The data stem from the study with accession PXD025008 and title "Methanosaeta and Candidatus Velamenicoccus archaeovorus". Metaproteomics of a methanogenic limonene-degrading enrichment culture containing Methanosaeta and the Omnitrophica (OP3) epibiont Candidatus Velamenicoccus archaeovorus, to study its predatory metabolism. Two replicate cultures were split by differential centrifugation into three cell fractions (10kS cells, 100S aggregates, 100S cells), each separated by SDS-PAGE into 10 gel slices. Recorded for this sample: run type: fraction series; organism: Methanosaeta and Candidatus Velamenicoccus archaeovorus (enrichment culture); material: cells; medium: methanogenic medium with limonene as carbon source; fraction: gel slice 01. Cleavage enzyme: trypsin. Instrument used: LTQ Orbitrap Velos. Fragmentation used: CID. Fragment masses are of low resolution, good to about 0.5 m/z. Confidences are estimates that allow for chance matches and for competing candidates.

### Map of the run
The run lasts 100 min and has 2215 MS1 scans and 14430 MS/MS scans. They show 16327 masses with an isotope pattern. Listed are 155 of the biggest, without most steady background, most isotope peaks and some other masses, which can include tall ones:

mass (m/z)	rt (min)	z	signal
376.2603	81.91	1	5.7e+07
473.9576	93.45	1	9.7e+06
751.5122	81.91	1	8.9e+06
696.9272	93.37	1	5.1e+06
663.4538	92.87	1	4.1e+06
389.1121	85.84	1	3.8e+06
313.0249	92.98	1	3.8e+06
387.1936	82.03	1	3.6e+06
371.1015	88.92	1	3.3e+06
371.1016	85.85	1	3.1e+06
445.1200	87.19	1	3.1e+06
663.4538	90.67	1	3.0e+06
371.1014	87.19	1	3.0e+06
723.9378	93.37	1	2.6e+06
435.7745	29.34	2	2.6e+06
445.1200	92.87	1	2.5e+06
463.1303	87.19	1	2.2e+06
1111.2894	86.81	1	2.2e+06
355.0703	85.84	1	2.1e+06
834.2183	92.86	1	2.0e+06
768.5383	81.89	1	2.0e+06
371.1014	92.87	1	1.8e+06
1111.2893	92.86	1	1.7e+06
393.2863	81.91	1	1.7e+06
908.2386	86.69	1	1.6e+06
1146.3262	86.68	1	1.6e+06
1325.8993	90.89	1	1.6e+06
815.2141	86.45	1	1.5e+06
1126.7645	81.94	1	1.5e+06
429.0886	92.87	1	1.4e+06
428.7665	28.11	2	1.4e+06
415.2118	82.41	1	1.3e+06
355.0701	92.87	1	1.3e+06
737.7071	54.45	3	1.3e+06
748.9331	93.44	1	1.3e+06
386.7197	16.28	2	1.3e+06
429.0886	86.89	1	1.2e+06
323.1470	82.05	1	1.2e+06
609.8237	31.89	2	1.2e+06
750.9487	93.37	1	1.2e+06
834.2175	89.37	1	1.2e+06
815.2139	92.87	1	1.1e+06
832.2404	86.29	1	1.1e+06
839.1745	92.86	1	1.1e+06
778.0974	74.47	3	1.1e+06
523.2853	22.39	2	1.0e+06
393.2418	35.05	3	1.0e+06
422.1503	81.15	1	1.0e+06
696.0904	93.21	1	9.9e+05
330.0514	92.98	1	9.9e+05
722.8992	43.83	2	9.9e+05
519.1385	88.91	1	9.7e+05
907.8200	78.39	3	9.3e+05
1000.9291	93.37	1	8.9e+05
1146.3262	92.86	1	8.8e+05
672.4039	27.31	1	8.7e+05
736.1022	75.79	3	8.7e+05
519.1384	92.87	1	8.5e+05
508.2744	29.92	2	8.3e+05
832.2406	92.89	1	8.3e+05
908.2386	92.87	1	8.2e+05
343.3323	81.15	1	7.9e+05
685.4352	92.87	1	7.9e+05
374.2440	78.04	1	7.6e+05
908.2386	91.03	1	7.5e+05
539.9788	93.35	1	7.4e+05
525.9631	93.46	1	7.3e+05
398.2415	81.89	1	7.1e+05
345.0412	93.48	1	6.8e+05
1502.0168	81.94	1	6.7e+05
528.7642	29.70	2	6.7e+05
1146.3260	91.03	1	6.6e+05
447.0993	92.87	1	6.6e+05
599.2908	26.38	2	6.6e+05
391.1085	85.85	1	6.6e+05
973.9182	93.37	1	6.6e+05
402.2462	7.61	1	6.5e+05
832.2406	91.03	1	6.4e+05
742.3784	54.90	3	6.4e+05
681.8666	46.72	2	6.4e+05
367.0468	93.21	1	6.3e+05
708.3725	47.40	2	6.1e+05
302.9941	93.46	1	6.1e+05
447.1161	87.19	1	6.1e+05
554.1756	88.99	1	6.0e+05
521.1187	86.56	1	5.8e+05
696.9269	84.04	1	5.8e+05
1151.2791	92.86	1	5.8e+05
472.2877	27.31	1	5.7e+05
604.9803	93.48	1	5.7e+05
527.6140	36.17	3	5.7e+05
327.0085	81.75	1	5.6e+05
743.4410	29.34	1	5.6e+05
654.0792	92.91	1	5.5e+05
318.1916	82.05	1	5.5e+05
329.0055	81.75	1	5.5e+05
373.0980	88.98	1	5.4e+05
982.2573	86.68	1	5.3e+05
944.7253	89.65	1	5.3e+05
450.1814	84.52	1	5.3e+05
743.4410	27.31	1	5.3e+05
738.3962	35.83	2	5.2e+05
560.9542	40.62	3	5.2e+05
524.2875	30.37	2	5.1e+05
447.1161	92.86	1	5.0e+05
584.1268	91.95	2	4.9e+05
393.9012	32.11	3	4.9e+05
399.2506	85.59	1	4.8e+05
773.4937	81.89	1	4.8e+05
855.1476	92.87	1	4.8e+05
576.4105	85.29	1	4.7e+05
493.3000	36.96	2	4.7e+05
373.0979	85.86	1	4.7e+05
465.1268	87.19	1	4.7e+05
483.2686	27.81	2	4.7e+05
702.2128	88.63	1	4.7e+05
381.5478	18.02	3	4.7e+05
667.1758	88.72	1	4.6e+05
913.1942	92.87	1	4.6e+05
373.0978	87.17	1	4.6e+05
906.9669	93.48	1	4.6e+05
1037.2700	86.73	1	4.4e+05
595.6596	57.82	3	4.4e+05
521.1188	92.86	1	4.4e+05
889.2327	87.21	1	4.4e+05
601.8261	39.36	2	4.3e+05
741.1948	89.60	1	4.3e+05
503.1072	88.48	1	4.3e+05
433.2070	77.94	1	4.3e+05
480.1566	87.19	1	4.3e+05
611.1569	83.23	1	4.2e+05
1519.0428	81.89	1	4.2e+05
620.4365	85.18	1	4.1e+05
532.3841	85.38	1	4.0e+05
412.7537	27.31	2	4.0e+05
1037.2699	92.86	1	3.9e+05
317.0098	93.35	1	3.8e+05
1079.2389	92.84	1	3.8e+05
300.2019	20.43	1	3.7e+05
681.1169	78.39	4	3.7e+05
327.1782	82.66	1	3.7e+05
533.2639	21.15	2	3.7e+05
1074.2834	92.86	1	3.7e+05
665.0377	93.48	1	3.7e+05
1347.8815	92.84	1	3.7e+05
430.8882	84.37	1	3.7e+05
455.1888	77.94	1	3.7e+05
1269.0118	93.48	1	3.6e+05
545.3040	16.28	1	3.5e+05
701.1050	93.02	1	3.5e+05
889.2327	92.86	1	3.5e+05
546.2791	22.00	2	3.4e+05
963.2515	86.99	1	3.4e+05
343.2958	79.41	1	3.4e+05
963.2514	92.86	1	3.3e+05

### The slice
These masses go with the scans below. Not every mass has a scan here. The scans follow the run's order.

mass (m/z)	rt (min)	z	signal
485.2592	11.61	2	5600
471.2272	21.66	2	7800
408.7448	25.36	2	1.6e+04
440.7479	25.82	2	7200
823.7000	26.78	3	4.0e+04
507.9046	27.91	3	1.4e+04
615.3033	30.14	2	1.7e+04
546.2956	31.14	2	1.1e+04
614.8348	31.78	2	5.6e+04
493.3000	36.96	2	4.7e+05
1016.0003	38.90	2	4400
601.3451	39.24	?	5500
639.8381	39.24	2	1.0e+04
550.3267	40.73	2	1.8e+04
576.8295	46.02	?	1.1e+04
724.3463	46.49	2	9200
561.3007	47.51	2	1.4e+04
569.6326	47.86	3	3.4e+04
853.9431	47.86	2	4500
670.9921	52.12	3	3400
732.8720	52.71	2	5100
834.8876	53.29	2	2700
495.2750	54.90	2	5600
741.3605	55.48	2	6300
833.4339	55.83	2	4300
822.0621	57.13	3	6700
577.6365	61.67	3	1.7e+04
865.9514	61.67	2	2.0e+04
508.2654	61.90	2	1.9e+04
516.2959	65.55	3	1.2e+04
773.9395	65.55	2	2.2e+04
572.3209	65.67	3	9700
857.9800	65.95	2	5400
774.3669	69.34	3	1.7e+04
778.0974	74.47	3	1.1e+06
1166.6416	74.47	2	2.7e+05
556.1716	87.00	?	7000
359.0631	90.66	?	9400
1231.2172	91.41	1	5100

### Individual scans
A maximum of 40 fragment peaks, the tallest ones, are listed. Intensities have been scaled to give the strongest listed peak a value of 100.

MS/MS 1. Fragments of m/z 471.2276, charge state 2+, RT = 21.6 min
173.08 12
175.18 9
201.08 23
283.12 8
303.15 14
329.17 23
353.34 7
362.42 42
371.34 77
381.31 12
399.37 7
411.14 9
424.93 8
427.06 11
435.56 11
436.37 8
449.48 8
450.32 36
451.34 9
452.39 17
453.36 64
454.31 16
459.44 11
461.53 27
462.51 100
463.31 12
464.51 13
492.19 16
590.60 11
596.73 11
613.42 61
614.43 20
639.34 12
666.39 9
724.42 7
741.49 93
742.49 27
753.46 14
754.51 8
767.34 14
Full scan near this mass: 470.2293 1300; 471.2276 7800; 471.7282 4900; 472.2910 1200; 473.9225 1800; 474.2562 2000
Hits:
* AEQYFQR [very strong]
Labelled peaks:
m/z 173.08: a2
m/z 175.18: y1
m/z 201.08: b2
m/z 303.15: y2
m/z 329.17: b3
m/z 371.34: y5++
m/z 450.32: y3
m/z 451.34: y3 iso1
m/z 462.51: parent-H2O++
m/z 492.19: b4
m/z 613.42: y4
m/z 614.43: y4 iso1
m/z 639.34: b5
m/z 724.42: y5-NH3
m/z 741.49: y5
m/z 742.49: y5 iso1
m/z 767.34: b6

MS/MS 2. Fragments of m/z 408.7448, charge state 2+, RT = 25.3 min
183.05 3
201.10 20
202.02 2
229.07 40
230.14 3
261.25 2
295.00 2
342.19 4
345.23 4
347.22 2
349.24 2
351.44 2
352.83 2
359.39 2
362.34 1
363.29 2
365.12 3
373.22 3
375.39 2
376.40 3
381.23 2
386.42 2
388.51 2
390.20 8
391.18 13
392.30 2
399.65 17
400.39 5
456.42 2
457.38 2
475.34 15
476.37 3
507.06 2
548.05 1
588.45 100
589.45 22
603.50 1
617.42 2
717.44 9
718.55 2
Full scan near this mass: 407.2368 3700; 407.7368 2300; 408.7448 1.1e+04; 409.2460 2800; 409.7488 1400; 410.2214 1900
Hits:
* VEISQLK [strong]
Labelled peaks:
m/z 201.10: a2
m/z 229.07: b2
m/z 342.19: b3
m/z 399.65: parent-H2O++
m/z 457.38: y4-H2O
m/z 475.34: y4
m/z 476.37: y4 iso1
m/z 588.45: y5
m/z 589.45: y5 iso1
m/z 717.44: y6
m/z 718.55: y6 iso1

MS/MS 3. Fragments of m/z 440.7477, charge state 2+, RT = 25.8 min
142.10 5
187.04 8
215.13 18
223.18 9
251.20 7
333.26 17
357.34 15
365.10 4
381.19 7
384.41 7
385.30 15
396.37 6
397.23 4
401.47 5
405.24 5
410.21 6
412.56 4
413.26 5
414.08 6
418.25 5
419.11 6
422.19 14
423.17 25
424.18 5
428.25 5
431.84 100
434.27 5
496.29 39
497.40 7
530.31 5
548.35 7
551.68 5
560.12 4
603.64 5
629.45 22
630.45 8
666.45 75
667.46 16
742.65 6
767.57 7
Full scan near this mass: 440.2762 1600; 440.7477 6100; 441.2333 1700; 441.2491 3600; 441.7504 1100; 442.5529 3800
Hits:
* LTGIYGTR [strong]
Labelled peaks:
m/z 215.13: b2
m/z 333.26: y3
m/z 357.34: a4
m/z 384.41: y7++
m/z 385.30: b4
m/z 431.84: parent-H2O++
m/z 496.29: y4
m/z 497.40: y4 iso1
m/z 530.31: b5-H2O
m/z 548.35: b5
m/z 666.45: y6
m/z 667.46: y6 iso1
m/z 767.57: y7

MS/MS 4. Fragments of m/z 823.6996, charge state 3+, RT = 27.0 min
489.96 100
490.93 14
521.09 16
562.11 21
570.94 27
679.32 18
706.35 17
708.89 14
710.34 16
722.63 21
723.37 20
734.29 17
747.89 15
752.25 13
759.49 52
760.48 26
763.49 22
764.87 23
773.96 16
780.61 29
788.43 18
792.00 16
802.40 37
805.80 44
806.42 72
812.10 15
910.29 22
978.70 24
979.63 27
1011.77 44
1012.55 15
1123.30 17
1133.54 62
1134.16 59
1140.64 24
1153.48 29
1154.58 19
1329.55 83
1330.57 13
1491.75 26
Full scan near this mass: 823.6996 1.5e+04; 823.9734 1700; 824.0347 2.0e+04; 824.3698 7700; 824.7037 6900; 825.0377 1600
Hits: not identified

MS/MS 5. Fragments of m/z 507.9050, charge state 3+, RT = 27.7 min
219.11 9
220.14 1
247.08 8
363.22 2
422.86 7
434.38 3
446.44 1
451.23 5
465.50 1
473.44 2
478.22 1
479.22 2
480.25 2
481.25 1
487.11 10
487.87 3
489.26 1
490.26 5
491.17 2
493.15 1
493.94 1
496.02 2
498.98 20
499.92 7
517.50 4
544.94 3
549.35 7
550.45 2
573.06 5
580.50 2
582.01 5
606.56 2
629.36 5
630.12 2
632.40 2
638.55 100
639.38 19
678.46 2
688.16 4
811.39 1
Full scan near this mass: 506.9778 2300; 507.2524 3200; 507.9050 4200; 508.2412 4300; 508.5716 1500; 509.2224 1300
Hits:
* FVLEHM(+15.99)AEDASTR [very strong]
Labelled peaks:
m/z 219.11: a2
m/z 247.08: b2
m/z 363.22: y3
m/z 422.86: b7++
m/z 434.38: y4
m/z 487.11: b8++
m/z 517.50: y9++
m/z 544.94: b9++
m/z 549.35: y5
m/z 550.45: y5 iso1
m/z 580.50: b10++
m/z 582.01: y10++
m/z 638.55: y11++
m/z 688.16: y12++

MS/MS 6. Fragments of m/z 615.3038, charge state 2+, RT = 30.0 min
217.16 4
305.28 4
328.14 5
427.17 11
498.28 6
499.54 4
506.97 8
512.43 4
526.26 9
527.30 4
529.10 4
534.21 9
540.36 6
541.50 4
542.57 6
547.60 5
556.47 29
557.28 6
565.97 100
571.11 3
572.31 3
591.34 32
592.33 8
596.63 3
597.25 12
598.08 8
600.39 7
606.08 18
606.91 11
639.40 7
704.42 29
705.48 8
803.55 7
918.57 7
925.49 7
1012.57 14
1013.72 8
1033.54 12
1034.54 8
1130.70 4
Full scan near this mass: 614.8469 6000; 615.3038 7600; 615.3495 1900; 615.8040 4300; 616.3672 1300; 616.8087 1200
Hits:
* VPDDVLGGGDGTK [very strong]
Labelled peaks:
m/z 305.28: y3
m/z 427.17: b4
m/z 498.28: a5
m/z 526.26: b5
m/z 527.30: b5 iso1
m/z 534.21: y6
m/z 565.97: y12++
m/z 591.34: y7
m/z 592.33: y7 iso1
m/z 639.40: b6
m/z 704.42: y8
m/z 705.48: y8 iso1
m/z 803.55: y9
m/z 918.57: y10
m/z 925.49: b10
m/z 1033.54: y11
m/z 1034.54: y11 iso1
m/z 1130.70: y12

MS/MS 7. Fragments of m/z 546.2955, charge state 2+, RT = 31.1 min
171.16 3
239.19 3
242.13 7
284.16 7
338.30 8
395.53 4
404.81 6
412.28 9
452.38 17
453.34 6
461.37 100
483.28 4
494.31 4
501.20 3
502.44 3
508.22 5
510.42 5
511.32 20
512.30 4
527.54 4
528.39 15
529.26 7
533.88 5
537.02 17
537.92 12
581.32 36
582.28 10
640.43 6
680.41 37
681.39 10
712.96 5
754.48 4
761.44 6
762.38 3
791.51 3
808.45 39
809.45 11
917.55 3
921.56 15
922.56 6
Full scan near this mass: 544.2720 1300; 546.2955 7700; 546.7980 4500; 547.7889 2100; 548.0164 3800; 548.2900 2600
Hits:
* AVIQVENYR [very strong]
Labelled peaks:
m/z 171.16: b2
m/z 284.16: b3
m/z 338.30: y2
m/z 404.81: y6++
m/z 412.28: b4
m/z 452.38: y3
m/z 453.34: y3 iso1
m/z 461.37: y7++
m/z 494.31: b5-NH3
m/z 511.32: b5
m/z 512.30: b5 iso1
m/z 581.32: y4
m/z 582.28: y4 iso1
m/z 640.43: b6
m/z 680.41: y5
m/z 681.39: y5 iso1
m/z 754.48: b7
m/z 791.51: y6-NH3
m/z 808.45: y6
m/z 809.45: y6 iso1
m/z 917.55: b8
m/z 921.56: y7
m/z 922.56: y7 iso1

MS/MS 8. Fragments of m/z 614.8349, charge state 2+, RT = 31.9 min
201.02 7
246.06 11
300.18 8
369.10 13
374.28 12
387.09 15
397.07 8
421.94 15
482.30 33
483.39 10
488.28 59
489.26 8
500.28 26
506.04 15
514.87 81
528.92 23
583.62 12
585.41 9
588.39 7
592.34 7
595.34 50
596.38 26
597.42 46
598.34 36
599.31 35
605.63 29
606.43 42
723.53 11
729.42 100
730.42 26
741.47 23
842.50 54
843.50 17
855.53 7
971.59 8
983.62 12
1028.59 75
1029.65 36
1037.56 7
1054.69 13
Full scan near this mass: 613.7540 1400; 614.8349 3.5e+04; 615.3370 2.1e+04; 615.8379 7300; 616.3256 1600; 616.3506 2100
Hits:
* TVGELIQNQAR [very strong]
Labelled peaks:
m/z 201.02: b2
m/z 246.06: y2
m/z 369.10: b4-H2O
m/z 374.28: y3
m/z 387.09: b4
m/z 421.94: y7++
m/z 482.30: b5-H2O
m/z 483.39: b5-H2O iso1
m/z 488.28: y4
m/z 489.26: y4 iso1
m/z 500.28: b5
m/z 506.04: y9-H2O++
m/z 514.87: y9++
m/z 585.41: a6
m/z 595.34: b6-H2O
m/z 729.42: y6
m/z 730.42: y6 iso1
m/z 741.47: b7
m/z 842.50: y7
m/z 843.50: y7 iso1
m/z 855.53: b8
m/z 971.59: y8
m/z 983.62: b9
m/z 1028.59: y9
m/z 1029.65: y9 iso1
m/z 1037.56: b10-NH3
m/z 1054.69: b10

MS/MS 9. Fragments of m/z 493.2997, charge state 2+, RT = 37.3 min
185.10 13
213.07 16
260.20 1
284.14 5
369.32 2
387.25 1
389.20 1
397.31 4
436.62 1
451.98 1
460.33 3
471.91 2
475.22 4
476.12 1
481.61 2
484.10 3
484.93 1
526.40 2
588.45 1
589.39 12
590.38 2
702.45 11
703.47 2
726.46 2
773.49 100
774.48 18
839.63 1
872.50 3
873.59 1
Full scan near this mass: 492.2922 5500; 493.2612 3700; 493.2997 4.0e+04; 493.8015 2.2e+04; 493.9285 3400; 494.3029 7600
Hits:
* IVAIEAEIK [very strong]
Labelled peaks:
m/z 185.10: a2
m/z 213.07: b2
m/z 260.20: y2
m/z 284.14: b3
m/z 369.32: a4
m/z 397.31: b4
m/z 460.33: y4
m/z 526.40: b5
m/z 589.39: y5
m/z 590.38: y5 iso1
m/z 702.45: y6
m/z 703.47: y6 iso1
m/z 726.46: b7
m/z 773.49: y7
m/z 774.48: y7 iso1
m/z 872.50: y8
m/z 873.59: y8 iso1

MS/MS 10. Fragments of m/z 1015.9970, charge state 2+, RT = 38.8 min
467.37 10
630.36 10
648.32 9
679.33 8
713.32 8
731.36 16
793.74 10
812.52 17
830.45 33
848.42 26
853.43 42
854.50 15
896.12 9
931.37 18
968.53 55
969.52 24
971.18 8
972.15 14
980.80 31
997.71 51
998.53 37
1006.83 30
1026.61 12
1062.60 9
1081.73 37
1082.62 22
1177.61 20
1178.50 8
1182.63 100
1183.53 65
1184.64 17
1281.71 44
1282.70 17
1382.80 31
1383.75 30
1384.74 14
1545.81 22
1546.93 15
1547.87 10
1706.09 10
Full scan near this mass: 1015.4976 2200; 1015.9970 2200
Hits:
* APASGTYTVTLDSSTTSVSGK with an M+1 precursor [very strong]
Labelled peaks:
m/z 467.37: b6-H2O
m/z 630.36: b7-H2O
m/z 648.32: b7
m/z 679.33: y7
m/z 731.36: b8-H2O
m/z 830.45: b9-H2O
m/z 848.42: b9
m/z 853.43: y9
m/z 854.50: y9 iso1
m/z 896.12: y18++
m/z 931.37: y19++ or b10-H2O
m/z 968.53: y10
m/z 969.52: y10 iso1
m/z 971.18: y20-H2O++
m/z 1006.83: parent-H2O++
m/z 1062.60: b11
m/z 1081.73: y11
m/z 1082.62: y11 iso1
m/z 1177.61: b12
m/z 1178.50: b12 iso1
m/z 1182.63: y12
m/z 1183.53: y12 iso1
m/z 1281.71: y13
m/z 1282.70: y13 iso1
m/z 1382.80: y14
m/z 1383.75: y14 iso1
m/z 1545.81: y15
m/z 1546.93: y15 iso1

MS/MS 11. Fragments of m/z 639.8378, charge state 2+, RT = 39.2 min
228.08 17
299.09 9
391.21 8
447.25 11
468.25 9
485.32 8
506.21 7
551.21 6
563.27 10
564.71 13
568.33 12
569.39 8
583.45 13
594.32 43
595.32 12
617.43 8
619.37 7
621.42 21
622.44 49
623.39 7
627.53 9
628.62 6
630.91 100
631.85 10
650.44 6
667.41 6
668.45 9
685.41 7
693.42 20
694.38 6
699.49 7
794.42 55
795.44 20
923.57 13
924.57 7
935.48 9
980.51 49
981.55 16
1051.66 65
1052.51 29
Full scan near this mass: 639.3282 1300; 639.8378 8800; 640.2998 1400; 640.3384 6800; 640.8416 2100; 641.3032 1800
Hits:
* INAGETVFNSVK [very strong]
Labelled peaks:
m/z 228.08: b2
m/z 299.09: b3
m/z 447.25: y4
m/z 468.25: b5-NH3
m/z 485.32: b5
m/z 568.33: b6-H2O
m/z 583.45: y11++
m/z 594.32: y5
m/z 595.32: y5 iso1
m/z 630.91: parent-H2O++
m/z 667.41: b7-H2O
m/z 685.41: b7
m/z 693.42: y6
m/z 694.38: y6 iso1
m/z 794.42: y7
m/z 795.44: y7 iso1
m/z 923.57: y8
m/z 924.57: y8 iso1
m/z 980.51: y9
m/z 981.55: y9 iso1
m/z 1051.66: y10
m/z 1052.51: y10 iso1

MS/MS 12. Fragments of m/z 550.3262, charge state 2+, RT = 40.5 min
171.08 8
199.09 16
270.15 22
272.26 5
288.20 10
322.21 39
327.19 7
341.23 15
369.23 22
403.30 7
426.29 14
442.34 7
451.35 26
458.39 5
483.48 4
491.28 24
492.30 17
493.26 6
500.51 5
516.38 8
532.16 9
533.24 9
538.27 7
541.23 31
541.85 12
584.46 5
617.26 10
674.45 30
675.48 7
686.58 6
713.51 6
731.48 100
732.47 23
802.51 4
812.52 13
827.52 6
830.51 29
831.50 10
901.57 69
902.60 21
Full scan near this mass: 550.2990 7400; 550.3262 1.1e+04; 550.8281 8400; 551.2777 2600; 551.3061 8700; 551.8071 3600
Hits:
* VVAVGGTIDLR [very strong]
Labelled peaks:
m/z 171.08: a2
m/z 199.09: b2
m/z 270.15: b3
m/z 288.20: y2
m/z 341.23: a4
m/z 369.23: b4
m/z 403.30: y3
m/z 426.29: b5
m/z 442.34: y9-H2O++
m/z 451.35: y9++
m/z 483.48: b6
m/z 516.38: y4
m/z 541.23: parent-H2O++
m/z 584.46: b7
m/z 617.26: y5
m/z 674.45: y6
m/z 675.48: y6 iso1
m/z 713.51: y7-H2O
m/z 731.48: y7
m/z 732.47: y7 iso1
m/z 812.52: b9
m/z 830.51: y8
m/z 831.50: y8 iso1
m/z 901.57: y9
m/z 902.60: y9 iso1

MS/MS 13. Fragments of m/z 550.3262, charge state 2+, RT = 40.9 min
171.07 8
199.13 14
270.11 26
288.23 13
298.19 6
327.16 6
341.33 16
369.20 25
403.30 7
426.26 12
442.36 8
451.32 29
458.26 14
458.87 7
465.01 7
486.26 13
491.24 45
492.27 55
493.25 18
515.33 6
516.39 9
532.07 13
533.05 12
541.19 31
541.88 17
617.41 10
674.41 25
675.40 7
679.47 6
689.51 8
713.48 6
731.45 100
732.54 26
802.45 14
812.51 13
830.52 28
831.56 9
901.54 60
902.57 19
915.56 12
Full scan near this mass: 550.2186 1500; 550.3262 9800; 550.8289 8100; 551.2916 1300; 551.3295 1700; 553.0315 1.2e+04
Same precursor as scan 12 and at about the same time. Shared peaks include scan 12's y3, y4, y5, y6, y7, y8, y9 and y9++.
Hits:
* VVAVGGTIDLR [very strong]
Labelled peaks:
m/z 171.07: a2
m/z 199.13: b2
m/z 270.11: b3
m/z 288.23: y2
m/z 341.33: a4
m/z 369.20: b4
m/z 403.30: y3
m/z 426.26: b5
m/z 442.36: y9-H2O++
m/z 451.32: y9++
m/z 516.39: y4
m/z 541.19: parent-H2O++
m/z 617.41: y5
m/z 674.41: y6
m/z 675.40: y6 iso1
m/z 679.47: b8-H2O
m/z 713.48: y7-H2O
m/z 731.45: y7
m/z 732.54: y7 iso1
m/z 812.51: b9
m/z 830.52: y8
m/z 831.56: y8 iso1
m/z 901.54: y9
m/z 902.57: y9 iso1

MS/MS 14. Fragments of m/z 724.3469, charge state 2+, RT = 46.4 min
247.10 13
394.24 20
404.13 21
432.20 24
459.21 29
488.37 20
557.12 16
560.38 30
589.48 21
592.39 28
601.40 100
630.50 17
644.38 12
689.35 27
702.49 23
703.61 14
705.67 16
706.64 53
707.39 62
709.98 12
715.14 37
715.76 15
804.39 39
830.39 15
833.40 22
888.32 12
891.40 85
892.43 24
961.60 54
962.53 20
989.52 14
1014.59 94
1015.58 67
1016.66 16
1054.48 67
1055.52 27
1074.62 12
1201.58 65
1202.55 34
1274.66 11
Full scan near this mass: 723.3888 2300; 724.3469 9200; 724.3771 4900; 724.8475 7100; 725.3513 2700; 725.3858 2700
Hits:
* FVFYSDETGQVR [very strong]
Labelled peaks:
m/z 247.10: b2
m/z 394.24: b3
m/z 459.21: y4
m/z 560.38: y5
m/z 592.39: y10-H2O++
m/z 601.40: y10++
m/z 644.38: b5
m/z 689.35: y6
m/z 715.14: parent-H2O++
m/z 804.39: y7
m/z 888.32: b7
m/z 891.40: y8
m/z 892.43: y8 iso1
m/z 989.52: b8
m/z 1054.48: y9
m/z 1055.52: y9 iso1
m/z 1201.58: y10
m/z 1202.55: y10 iso1

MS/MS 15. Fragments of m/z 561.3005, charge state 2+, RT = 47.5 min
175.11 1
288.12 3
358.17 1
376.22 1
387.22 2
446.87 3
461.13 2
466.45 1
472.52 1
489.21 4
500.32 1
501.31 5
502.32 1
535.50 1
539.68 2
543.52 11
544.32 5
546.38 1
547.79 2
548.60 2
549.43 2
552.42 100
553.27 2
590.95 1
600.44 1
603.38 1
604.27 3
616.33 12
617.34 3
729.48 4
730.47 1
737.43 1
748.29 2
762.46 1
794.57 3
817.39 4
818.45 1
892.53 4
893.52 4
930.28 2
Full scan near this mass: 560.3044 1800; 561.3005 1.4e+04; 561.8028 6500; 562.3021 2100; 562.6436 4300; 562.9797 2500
Hits:
* QTYLDNVLR [very strong]
Labelled peaks:
m/z 175.11: y1
m/z 288.12: y2
m/z 387.22: y3
m/z 446.87: y7++
m/z 489.21: b4-NH3
m/z 501.31: y4
m/z 502.32: y4 iso1
m/z 552.42: parent-H2O++
m/z 604.27: b5-NH3
m/z 616.33: y5
m/z 617.34: y5 iso1
m/z 729.48: y6
m/z 730.47: y6 iso1
m/z 817.39: b7-NH3
m/z 818.45: b7-NH3 iso1
m/z 892.53: y7

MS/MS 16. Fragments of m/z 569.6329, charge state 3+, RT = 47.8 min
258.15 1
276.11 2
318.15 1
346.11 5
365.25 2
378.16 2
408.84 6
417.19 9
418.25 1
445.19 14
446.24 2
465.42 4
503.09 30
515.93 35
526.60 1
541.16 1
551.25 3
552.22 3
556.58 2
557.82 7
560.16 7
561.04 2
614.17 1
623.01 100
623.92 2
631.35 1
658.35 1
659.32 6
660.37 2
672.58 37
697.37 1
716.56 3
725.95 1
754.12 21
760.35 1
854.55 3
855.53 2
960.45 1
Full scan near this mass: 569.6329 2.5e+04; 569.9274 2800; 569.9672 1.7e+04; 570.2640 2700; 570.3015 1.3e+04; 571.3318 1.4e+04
Hits:
* EAYVDVTLSPLKDEK [very strong]
Labelled peaks:
m/z 276.11: y2
m/z 346.11: b3-H2O
m/z 408.84: y7++
m/z 445.19: b4-H2O
m/z 446.24: b4-H2O iso1
m/z 465.42: y8++
m/z 503.09: y13+++
m/z 515.93: y9++
m/z 560.16: b5-H2O
m/z 561.04: b5-H2O iso1
m/z 623.01: y11++
m/z 672.58: y12++
m/z 716.56: b13++
m/z 754.12: y13++

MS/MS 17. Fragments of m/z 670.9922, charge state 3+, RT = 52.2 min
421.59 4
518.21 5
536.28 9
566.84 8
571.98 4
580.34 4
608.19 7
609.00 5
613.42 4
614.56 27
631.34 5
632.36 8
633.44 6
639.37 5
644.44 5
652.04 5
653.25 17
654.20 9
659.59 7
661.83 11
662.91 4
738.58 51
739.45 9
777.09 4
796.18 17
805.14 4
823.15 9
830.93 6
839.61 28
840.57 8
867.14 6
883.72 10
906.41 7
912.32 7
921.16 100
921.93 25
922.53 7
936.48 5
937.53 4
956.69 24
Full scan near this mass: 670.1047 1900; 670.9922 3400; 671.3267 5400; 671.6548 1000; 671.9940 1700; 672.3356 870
Hits:
* VAYSDPFVPSFEHM(+15.99)QLK [very strong]
Labelled peaks:
m/z 536.28: b5
m/z 566.84: y9++
m/z 614.56: y15+++
m/z 738.58: y12++
m/z 796.18: y13++
m/z 839.61: y14++
m/z 921.16: y15++
m/z 956.69: y16++

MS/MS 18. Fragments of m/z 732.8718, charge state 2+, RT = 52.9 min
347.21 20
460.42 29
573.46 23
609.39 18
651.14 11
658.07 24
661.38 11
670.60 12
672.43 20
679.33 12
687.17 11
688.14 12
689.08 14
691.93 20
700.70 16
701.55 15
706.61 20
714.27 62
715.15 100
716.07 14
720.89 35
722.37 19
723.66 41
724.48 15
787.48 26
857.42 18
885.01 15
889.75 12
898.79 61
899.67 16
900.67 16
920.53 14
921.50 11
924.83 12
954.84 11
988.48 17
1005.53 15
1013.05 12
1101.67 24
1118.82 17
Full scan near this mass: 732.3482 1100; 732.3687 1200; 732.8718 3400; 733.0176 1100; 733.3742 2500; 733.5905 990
Hits:
* M(+15.99)TDSNLDVLLATR [very strong]
Labelled peaks:
m/z 347.21: y3
m/z 460.42: y4
m/z 573.46: y5
m/z 661.38: b6-NH3
m/z 672.43: y6
m/z 723.66: parent-H2O++
m/z 787.48: y7
m/z 988.48: b9-NH3
m/z 1005.53: b9
m/z 1101.67: y10

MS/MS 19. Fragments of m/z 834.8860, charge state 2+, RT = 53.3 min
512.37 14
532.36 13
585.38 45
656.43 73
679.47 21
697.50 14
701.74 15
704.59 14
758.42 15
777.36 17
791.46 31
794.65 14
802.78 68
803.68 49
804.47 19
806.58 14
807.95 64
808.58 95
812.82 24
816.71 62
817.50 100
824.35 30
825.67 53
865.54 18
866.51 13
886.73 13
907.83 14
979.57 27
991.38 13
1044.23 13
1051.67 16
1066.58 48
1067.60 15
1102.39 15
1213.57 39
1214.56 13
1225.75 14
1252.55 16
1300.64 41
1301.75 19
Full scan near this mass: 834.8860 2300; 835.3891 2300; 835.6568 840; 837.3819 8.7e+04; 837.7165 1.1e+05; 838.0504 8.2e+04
Hits:
* GPLTSFSNWM(+15.99)DGNVK [very strong]
Labelled peaks:
m/z 532.36: y5
m/z 585.38: b6-H2O
m/z 679.47: y6
m/z 806.58: y14++
m/z 825.67: parent-H2O++
m/z 865.54: y7
m/z 979.57: y8
m/z 1066.58: y9
m/z 1067.60: y9 iso1
m/z 1213.57: y10
m/z 1214.56: y10 iso1
m/z 1252.55: b11
m/z 1300.64: y11
m/z 1301.75: y11 iso1

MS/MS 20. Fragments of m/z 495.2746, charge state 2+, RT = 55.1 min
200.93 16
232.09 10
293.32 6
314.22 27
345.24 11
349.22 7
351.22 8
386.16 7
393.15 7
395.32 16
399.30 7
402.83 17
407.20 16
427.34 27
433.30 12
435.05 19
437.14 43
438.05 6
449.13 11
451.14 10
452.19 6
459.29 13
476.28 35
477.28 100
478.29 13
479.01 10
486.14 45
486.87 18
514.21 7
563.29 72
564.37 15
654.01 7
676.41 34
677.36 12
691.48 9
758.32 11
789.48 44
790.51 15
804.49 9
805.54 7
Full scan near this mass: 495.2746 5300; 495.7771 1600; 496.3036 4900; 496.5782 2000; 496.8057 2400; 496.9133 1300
Hits:
* AELLSMLGR [very strong]
Labelled peaks:
m/z 232.09: y2
m/z 314.22: b3
m/z 345.24: y3
m/z 395.32: y7++
m/z 399.30: a4
m/z 427.34: b4
m/z 459.29: y4-NH3
m/z 476.28: y4
m/z 486.14: parent-H2O++
m/z 514.21: b5
m/z 563.29: y5
m/z 564.37: y5 iso1
m/z 676.41: y6
m/z 677.36: y6 iso1
m/z 758.32: b7
m/z 789.48: y7
m/z 790.51: y7 iso1

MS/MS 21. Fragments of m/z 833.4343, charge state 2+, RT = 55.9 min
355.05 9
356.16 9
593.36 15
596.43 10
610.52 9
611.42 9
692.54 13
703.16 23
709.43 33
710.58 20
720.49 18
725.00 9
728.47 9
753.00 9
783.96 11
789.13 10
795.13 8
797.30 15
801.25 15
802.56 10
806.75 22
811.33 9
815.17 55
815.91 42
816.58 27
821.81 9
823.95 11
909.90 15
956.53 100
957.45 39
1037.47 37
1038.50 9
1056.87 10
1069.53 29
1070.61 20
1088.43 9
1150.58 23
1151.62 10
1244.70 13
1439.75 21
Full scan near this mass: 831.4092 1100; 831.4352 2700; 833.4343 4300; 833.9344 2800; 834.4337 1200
Hits:
* LISTTLDEEEIFQK [strong]
Labelled peaks:
m/z 611.42: b6-H2O
m/z 720.49: y12++
m/z 1037.47: y8
m/z 1038.50: y8 iso1
m/z 1150.58: y9
m/z 1151.62: y9 iso1
m/z 1244.70: b11
m/z 1439.75: y12

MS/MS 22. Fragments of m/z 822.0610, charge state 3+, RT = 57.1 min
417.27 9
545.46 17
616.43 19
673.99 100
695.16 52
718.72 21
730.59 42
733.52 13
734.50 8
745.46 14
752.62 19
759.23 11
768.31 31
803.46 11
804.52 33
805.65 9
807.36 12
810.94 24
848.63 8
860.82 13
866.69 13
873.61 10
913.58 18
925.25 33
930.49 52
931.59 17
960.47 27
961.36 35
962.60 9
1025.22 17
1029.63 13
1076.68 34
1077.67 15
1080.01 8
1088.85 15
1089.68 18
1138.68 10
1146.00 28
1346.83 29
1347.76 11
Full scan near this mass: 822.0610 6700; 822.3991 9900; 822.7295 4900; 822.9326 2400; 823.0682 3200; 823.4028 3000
Hits:
* NYDKVIDLDPDFVGQEAQQNR [very strong]
Labelled peaks:
m/z 417.27: y3
m/z 545.46: y4
m/z 616.43: y5
m/z 695.16: y12++
m/z 718.72: b12++
m/z 733.52: b6
m/z 745.46: y6
m/z 752.62: y13++
m/z 759.23: b13-H2O++
m/z 768.31: b13++
m/z 848.63: b7
m/z 860.82: b15++
m/z 866.69: y15++
m/z 873.61: y7
m/z 913.58: y8-NH3
m/z 925.25: b16++
m/z 930.49: y8
m/z 931.59: y8 iso1
m/z 960.47: b17++
m/z 961.36: b8
m/z 1029.63: y9
m/z 1076.68: b9
m/z 1077.67: b9 iso1
m/z 1088.85: b19++
m/z 1146.00: b20++

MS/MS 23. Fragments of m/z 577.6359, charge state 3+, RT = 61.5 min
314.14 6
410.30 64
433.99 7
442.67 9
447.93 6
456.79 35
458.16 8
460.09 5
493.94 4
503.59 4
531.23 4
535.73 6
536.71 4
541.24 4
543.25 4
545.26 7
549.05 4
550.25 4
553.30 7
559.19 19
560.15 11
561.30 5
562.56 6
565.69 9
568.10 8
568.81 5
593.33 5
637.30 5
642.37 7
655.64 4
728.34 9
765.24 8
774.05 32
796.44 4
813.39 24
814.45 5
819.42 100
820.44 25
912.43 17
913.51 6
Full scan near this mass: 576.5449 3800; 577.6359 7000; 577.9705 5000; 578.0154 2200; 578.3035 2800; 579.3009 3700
Hits:
* AISDAIAGNVPEGFELK [strong]
Labelled peaks:
m/z 410.30: y7++
m/z 456.79: b10++
m/z 458.16: b5
m/z 543.25: a6
m/z 545.26: y10++
m/z 553.30: b6-H2O
m/z 593.33: y5
m/z 637.30: y12++
m/z 642.37: b7
m/z 774.05: y15++
m/z 813.39: b9
m/z 814.45: b9 iso1
m/z 819.42: y7
m/z 820.44: y7 iso1
m/z 912.43: b10
m/z 913.51: b10 iso1

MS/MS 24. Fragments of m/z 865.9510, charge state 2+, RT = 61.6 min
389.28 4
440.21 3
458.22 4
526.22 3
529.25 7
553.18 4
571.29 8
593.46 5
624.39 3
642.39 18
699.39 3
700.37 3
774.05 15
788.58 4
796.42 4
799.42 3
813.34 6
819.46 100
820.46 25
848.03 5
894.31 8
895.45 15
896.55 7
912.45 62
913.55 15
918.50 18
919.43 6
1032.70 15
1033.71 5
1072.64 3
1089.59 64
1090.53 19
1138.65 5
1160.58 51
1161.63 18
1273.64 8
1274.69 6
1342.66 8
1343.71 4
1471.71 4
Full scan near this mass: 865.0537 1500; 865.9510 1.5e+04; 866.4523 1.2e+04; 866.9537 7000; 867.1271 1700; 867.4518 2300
The same neutral mass as scan 23, in a different charge state and at about the same time. Recurring here: scan 23's b5, b7, b9, b10, y5, y7 and y15++.
Hits:
* AISDAIAGNVPEGFELK [very strong]
Labelled peaks:
m/z 389.28: y3
m/z 440.21: b5-H2O
m/z 458.22: b5
m/z 553.18: b6-H2O
m/z 571.29: b6
m/z 593.46: y5
m/z 624.39: b7-H2O
m/z 642.39: b7
m/z 699.39: b8
m/z 774.05: y15++
m/z 796.42: b9-NH3
m/z 813.34: b9
m/z 819.46: y7
m/z 820.46: y7 iso1
m/z 895.45: b10-NH3
m/z 896.55: b10-NH3 iso1
m/z 912.45: b10
m/z 913.55: b10 iso1
m/z 918.50: y8
m/z 919.43: y8 iso1
m/z 1032.70: y9
m/z 1033.71: y9 iso1
m/z 1072.64: y10-NH3
m/z 1089.59: y10
m/z 1090.53: y10 iso1
m/z 1138.65: b12
m/z 1160.58: y11
m/z 1161.63: y11 iso1
m/z 1273.64: y12
m/z 1274.69: y12 iso1
m/z 1342.66: b14
m/z 1343.71: b14 iso1
m/z 1471.71: b15

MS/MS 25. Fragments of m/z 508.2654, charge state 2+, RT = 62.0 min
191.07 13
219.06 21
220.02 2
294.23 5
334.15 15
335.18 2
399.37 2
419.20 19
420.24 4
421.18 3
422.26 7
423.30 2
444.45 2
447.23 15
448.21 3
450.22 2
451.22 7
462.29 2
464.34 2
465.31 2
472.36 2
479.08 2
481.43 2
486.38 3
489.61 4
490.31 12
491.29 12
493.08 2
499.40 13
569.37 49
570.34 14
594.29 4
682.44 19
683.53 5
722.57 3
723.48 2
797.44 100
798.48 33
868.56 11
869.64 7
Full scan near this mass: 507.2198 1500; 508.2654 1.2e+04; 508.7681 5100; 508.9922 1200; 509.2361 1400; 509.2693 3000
Hits:
* FADIFQFK [very strong]
Labelled peaks:
m/z 191.07: a2
m/z 219.06: b2
m/z 294.23: y2
m/z 334.15: b3
m/z 419.20: a4
m/z 422.26: y3
m/z 423.30: y3 iso1
m/z 447.23: b4
m/z 448.21: b4 iso1
m/z 499.40: parent-H2O++
m/z 569.37: y4
m/z 570.34: y4 iso1
m/z 594.29: b5
m/z 682.44: y5
m/z 683.53: y5 iso1
m/z 797.44: y6
m/z 798.48: y6 iso1
m/z 868.56: y7
m/z 869.64: y7 iso1

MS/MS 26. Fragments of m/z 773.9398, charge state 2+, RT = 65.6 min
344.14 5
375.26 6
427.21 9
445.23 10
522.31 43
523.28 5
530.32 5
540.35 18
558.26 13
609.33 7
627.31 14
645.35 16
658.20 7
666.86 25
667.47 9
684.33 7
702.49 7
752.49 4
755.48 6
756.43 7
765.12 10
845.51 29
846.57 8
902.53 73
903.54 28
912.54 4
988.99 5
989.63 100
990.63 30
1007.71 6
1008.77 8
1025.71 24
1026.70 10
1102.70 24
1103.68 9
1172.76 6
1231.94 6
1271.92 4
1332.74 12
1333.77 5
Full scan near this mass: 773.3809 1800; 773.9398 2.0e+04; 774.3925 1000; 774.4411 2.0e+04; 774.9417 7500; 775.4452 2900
Hits:
* TITEISGPLIFVEK [very strong]
Labelled peaks:
m/z 375.26: y3
m/z 427.21: b4-H2O
m/z 445.23: b4
m/z 522.31: y4
m/z 523.28: y4 iso1
m/z 530.32: a5
m/z 540.35: b5-H2O
m/z 558.26: b5
m/z 627.31: b6-H2O
m/z 645.35: b6
m/z 666.86: y12++
m/z 684.33: b7-H2O
m/z 702.49: b7
m/z 765.12: parent-H2O++
m/z 845.51: y7
m/z 846.57: y7 iso1
m/z 902.53: y8
m/z 903.54: y8 iso1
m/z 912.54: b9
m/z 989.63: y9
m/z 990.63: y9 iso1
m/z 1007.71: b10-H2O
m/z 1025.71: b10
m/z 1026.70: b10 iso1
m/z 1102.70: y10
m/z 1103.68: y10 iso1
m/z 1172.76: b11
m/z 1271.92: b12
m/z 1332.74: y12
m/z 1333.77: y12 iso1

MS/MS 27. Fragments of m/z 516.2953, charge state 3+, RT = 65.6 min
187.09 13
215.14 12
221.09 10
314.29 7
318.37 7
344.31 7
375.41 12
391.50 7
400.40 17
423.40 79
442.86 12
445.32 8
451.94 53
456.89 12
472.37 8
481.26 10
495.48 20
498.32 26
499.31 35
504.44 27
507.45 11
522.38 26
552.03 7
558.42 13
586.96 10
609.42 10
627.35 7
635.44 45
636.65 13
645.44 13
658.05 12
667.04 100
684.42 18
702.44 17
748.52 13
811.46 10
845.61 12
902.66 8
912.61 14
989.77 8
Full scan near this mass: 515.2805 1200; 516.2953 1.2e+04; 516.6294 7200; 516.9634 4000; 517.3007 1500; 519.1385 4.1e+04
The same neutral mass as scan 26, in a different charge state and at about the same time. Shared peaks include scan 26's b7, b9, y3, y4, y7, y8, y9 and y12++.
Hits:
* TITEISGPLIFVEK [very strong]
Labelled peaks:
m/z 215.14: b2
m/z 318.37: y5++
m/z 375.41: y3
m/z 391.50: b8-H2O++
m/z 400.40: b8++
m/z 423.40: y7++
m/z 442.86: y8-H2O++
m/z 445.32: b4
m/z 451.94: y8++
m/z 456.89: b9++
m/z 495.48: y9++
m/z 504.44: b10-H2O++ or y4-H2O
m/z 522.38: y4
m/z 552.03: y10++
m/z 558.42: b5
m/z 586.96: b11++
m/z 635.44: y5
m/z 645.44: b6
m/z 658.05: y12-H2O++
m/z 667.04: y12++
m/z 684.42: b7-H2O
m/z 702.44: b7
m/z 748.52: y6
m/z 845.61: y7
m/z 902.66: y8
m/z 912.61: b9
m/z 989.77: y9

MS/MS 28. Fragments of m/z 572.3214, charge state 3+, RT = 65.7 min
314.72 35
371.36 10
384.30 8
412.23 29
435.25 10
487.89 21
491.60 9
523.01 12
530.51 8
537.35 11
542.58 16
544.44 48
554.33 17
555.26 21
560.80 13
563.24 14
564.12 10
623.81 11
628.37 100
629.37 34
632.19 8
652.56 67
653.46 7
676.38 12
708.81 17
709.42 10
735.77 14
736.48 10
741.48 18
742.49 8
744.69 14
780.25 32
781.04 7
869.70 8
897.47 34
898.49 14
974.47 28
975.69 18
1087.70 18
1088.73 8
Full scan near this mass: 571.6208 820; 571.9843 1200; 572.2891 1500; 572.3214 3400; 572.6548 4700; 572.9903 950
Hits:
* GVAALGYTLQLPLQDR [very strong]
Labelled peaks:
m/z 314.72: y5++
m/z 371.36: y6++
m/z 384.30: a5
m/z 412.23: b5
m/z 435.25: y7++
m/z 487.89: b10++
m/z 542.58: y9++
m/z 544.44: b11++
m/z 623.81: y10++
m/z 628.37: y5
m/z 629.37: y5 iso1
m/z 632.19: b7
m/z 652.56: y11++
m/z 708.81: y12++
m/z 741.48: y6
m/z 742.49: y6 iso1
m/z 744.69: y13++
m/z 780.25: y14++
m/z 974.47: b10
m/z 1087.70: b11
m/z 1088.73: b11 iso1

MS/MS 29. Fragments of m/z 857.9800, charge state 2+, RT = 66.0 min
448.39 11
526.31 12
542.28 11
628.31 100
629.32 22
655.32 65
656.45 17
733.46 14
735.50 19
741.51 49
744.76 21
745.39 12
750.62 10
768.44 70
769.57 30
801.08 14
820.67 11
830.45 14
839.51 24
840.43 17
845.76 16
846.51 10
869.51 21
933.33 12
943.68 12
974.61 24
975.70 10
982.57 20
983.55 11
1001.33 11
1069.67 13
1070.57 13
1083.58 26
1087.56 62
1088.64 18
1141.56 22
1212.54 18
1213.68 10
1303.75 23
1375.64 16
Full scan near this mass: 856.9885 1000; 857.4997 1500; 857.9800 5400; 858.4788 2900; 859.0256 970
The same neutral mass as scan 28, at another charge and at about the same time. The peaks in common include scan 28's b10, b11, y5, y6, y9++ and y13++.
Hits:
* GVAALGYTLQLPLQDR [strong]
Labelled peaks:
m/z 542.28: y9++
m/z 628.31: y5
m/z 629.32: y5 iso1
m/z 733.46: b8
m/z 741.51: y6
m/z 744.76: y13++
m/z 869.51: y7
m/z 974.61: b10
m/z 975.70: b10 iso1
m/z 982.57: y8
m/z 983.55: y8 iso1
m/z 1069.67: b11-H2O
m/z 1083.58: y9
m/z 1087.56: b11
m/z 1088.64: b11 iso1
m/z 1303.75: y11

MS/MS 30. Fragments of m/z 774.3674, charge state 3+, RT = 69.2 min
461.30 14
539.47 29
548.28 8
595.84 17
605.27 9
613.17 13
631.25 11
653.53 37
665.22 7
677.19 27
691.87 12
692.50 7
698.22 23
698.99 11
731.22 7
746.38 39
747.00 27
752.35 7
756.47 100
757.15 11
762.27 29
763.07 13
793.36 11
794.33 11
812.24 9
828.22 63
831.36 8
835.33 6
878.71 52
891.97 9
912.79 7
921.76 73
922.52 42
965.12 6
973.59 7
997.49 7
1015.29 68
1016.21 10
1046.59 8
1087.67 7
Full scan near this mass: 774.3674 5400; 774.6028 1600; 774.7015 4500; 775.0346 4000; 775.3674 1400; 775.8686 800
Hits:
* EYWSTYWDIRPGTYLAGDK [very strong]
Labelled peaks:
m/z 461.30: y9++ or b3-H2O
m/z 539.47: y10++
m/z 548.28: b4-H2O
m/z 595.84: y11++
m/z 653.53: y12++
m/z 677.19: y17+++
m/z 691.87: b10-H2O++
m/z 746.38: y13++
m/z 812.24: b6-H2O
m/z 828.22: y14++ or b13++
m/z 878.71: y15++
m/z 921.76: y16++ or y9
m/z 1015.29: y17++
m/z 1087.67: y18-H2O++

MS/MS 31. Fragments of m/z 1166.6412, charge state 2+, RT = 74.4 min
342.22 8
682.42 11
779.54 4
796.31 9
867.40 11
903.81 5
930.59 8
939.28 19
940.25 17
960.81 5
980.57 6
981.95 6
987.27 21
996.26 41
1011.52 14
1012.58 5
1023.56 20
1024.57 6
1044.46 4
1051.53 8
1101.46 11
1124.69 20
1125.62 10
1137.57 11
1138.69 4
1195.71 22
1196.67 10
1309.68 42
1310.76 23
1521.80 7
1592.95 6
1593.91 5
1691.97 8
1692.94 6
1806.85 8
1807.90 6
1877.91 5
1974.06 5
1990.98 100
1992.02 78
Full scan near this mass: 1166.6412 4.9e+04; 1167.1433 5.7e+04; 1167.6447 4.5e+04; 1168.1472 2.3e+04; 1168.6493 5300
Hits:
* ALGKPTGDLSALANPDAVDAIPLI [very strong]
Labelled peaks:
m/z 930.59: b20-H2O++
m/z 996.26: b21++
m/z 1011.52: b11
m/z 1012.58: b11 iso1
m/z 1023.56: y10
m/z 1024.57: y10 iso1
m/z 1044.46: b22++
m/z 1101.46: b23++
m/z 1124.69: b12
m/z 1125.62: b12 iso1
m/z 1137.57: y11
m/z 1138.69: y11 iso1
m/z 1195.71: b13
m/z 1196.67: b13 iso1
m/z 1309.68: b14
m/z 1310.76: b14 iso1
m/z 1521.80: b16
m/z 1691.97: b18
m/z 1692.94: b18 iso1
m/z 1806.85: b19
m/z 1807.90: b19 iso1
m/z 1877.91: b20
m/z 1974.06: b21-NH3
m/z 1990.98: b21
m/z 1992.02: b21 iso1

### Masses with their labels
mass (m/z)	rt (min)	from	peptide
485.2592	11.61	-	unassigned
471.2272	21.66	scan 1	AEQYFQR
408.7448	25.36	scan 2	VEISQLK
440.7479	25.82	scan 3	LTGIYGTR
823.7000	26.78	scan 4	unassigned
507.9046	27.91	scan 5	FVLEHM(+15.99)AEDASTR
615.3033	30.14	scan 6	VPDDVLGGGDGTK
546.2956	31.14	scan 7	AVIQVENYR
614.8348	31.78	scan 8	TVGELIQNQAR
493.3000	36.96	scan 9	IVAIEAEIK
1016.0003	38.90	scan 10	APASGTYTVTLDSSTTSVSGK with an M+1 precursor
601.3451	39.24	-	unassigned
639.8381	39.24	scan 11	INAGETVFNSVK
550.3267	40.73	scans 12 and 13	VVAVGGTIDLR
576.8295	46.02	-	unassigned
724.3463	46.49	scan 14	FVFYSDETGQVR
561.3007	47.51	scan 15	QTYLDNVLR
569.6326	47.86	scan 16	EAYVDVTLSPLKDEK
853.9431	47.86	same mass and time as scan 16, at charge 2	EAYVDVTLSPLKDEK
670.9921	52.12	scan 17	VAYSDPFVPSFEHM(+15.99)QLK
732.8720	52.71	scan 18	M(+15.99)TDSNLDVLLATR
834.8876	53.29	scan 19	GPLTSFSNWM(+15.99)DGNVK
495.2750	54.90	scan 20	AELLSMLGR
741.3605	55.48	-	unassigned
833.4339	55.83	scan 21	LISTTLDEEEIFQK
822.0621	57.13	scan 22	NYDKVIDLDPDFVGQEAQQNR
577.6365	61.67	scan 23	AISDAIAGNVPEGFELK
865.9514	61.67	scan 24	AISDAIAGNVPEGFELK
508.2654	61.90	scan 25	FADIFQFK
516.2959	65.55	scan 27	TITEISGPLIFVEK
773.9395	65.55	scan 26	TITEISGPLIFVEK
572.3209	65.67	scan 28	GVAALGYTLQLPLQDR
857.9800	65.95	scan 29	GVAALGYTLQLPLQDR
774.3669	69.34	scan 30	EYWSTYWDIRPGTYLAGDK
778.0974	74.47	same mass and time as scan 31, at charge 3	ALGKPTGDLSALANPDAVDAIPLI
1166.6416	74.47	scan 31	ALGKPTGDLSALANPDAVDAIPLI
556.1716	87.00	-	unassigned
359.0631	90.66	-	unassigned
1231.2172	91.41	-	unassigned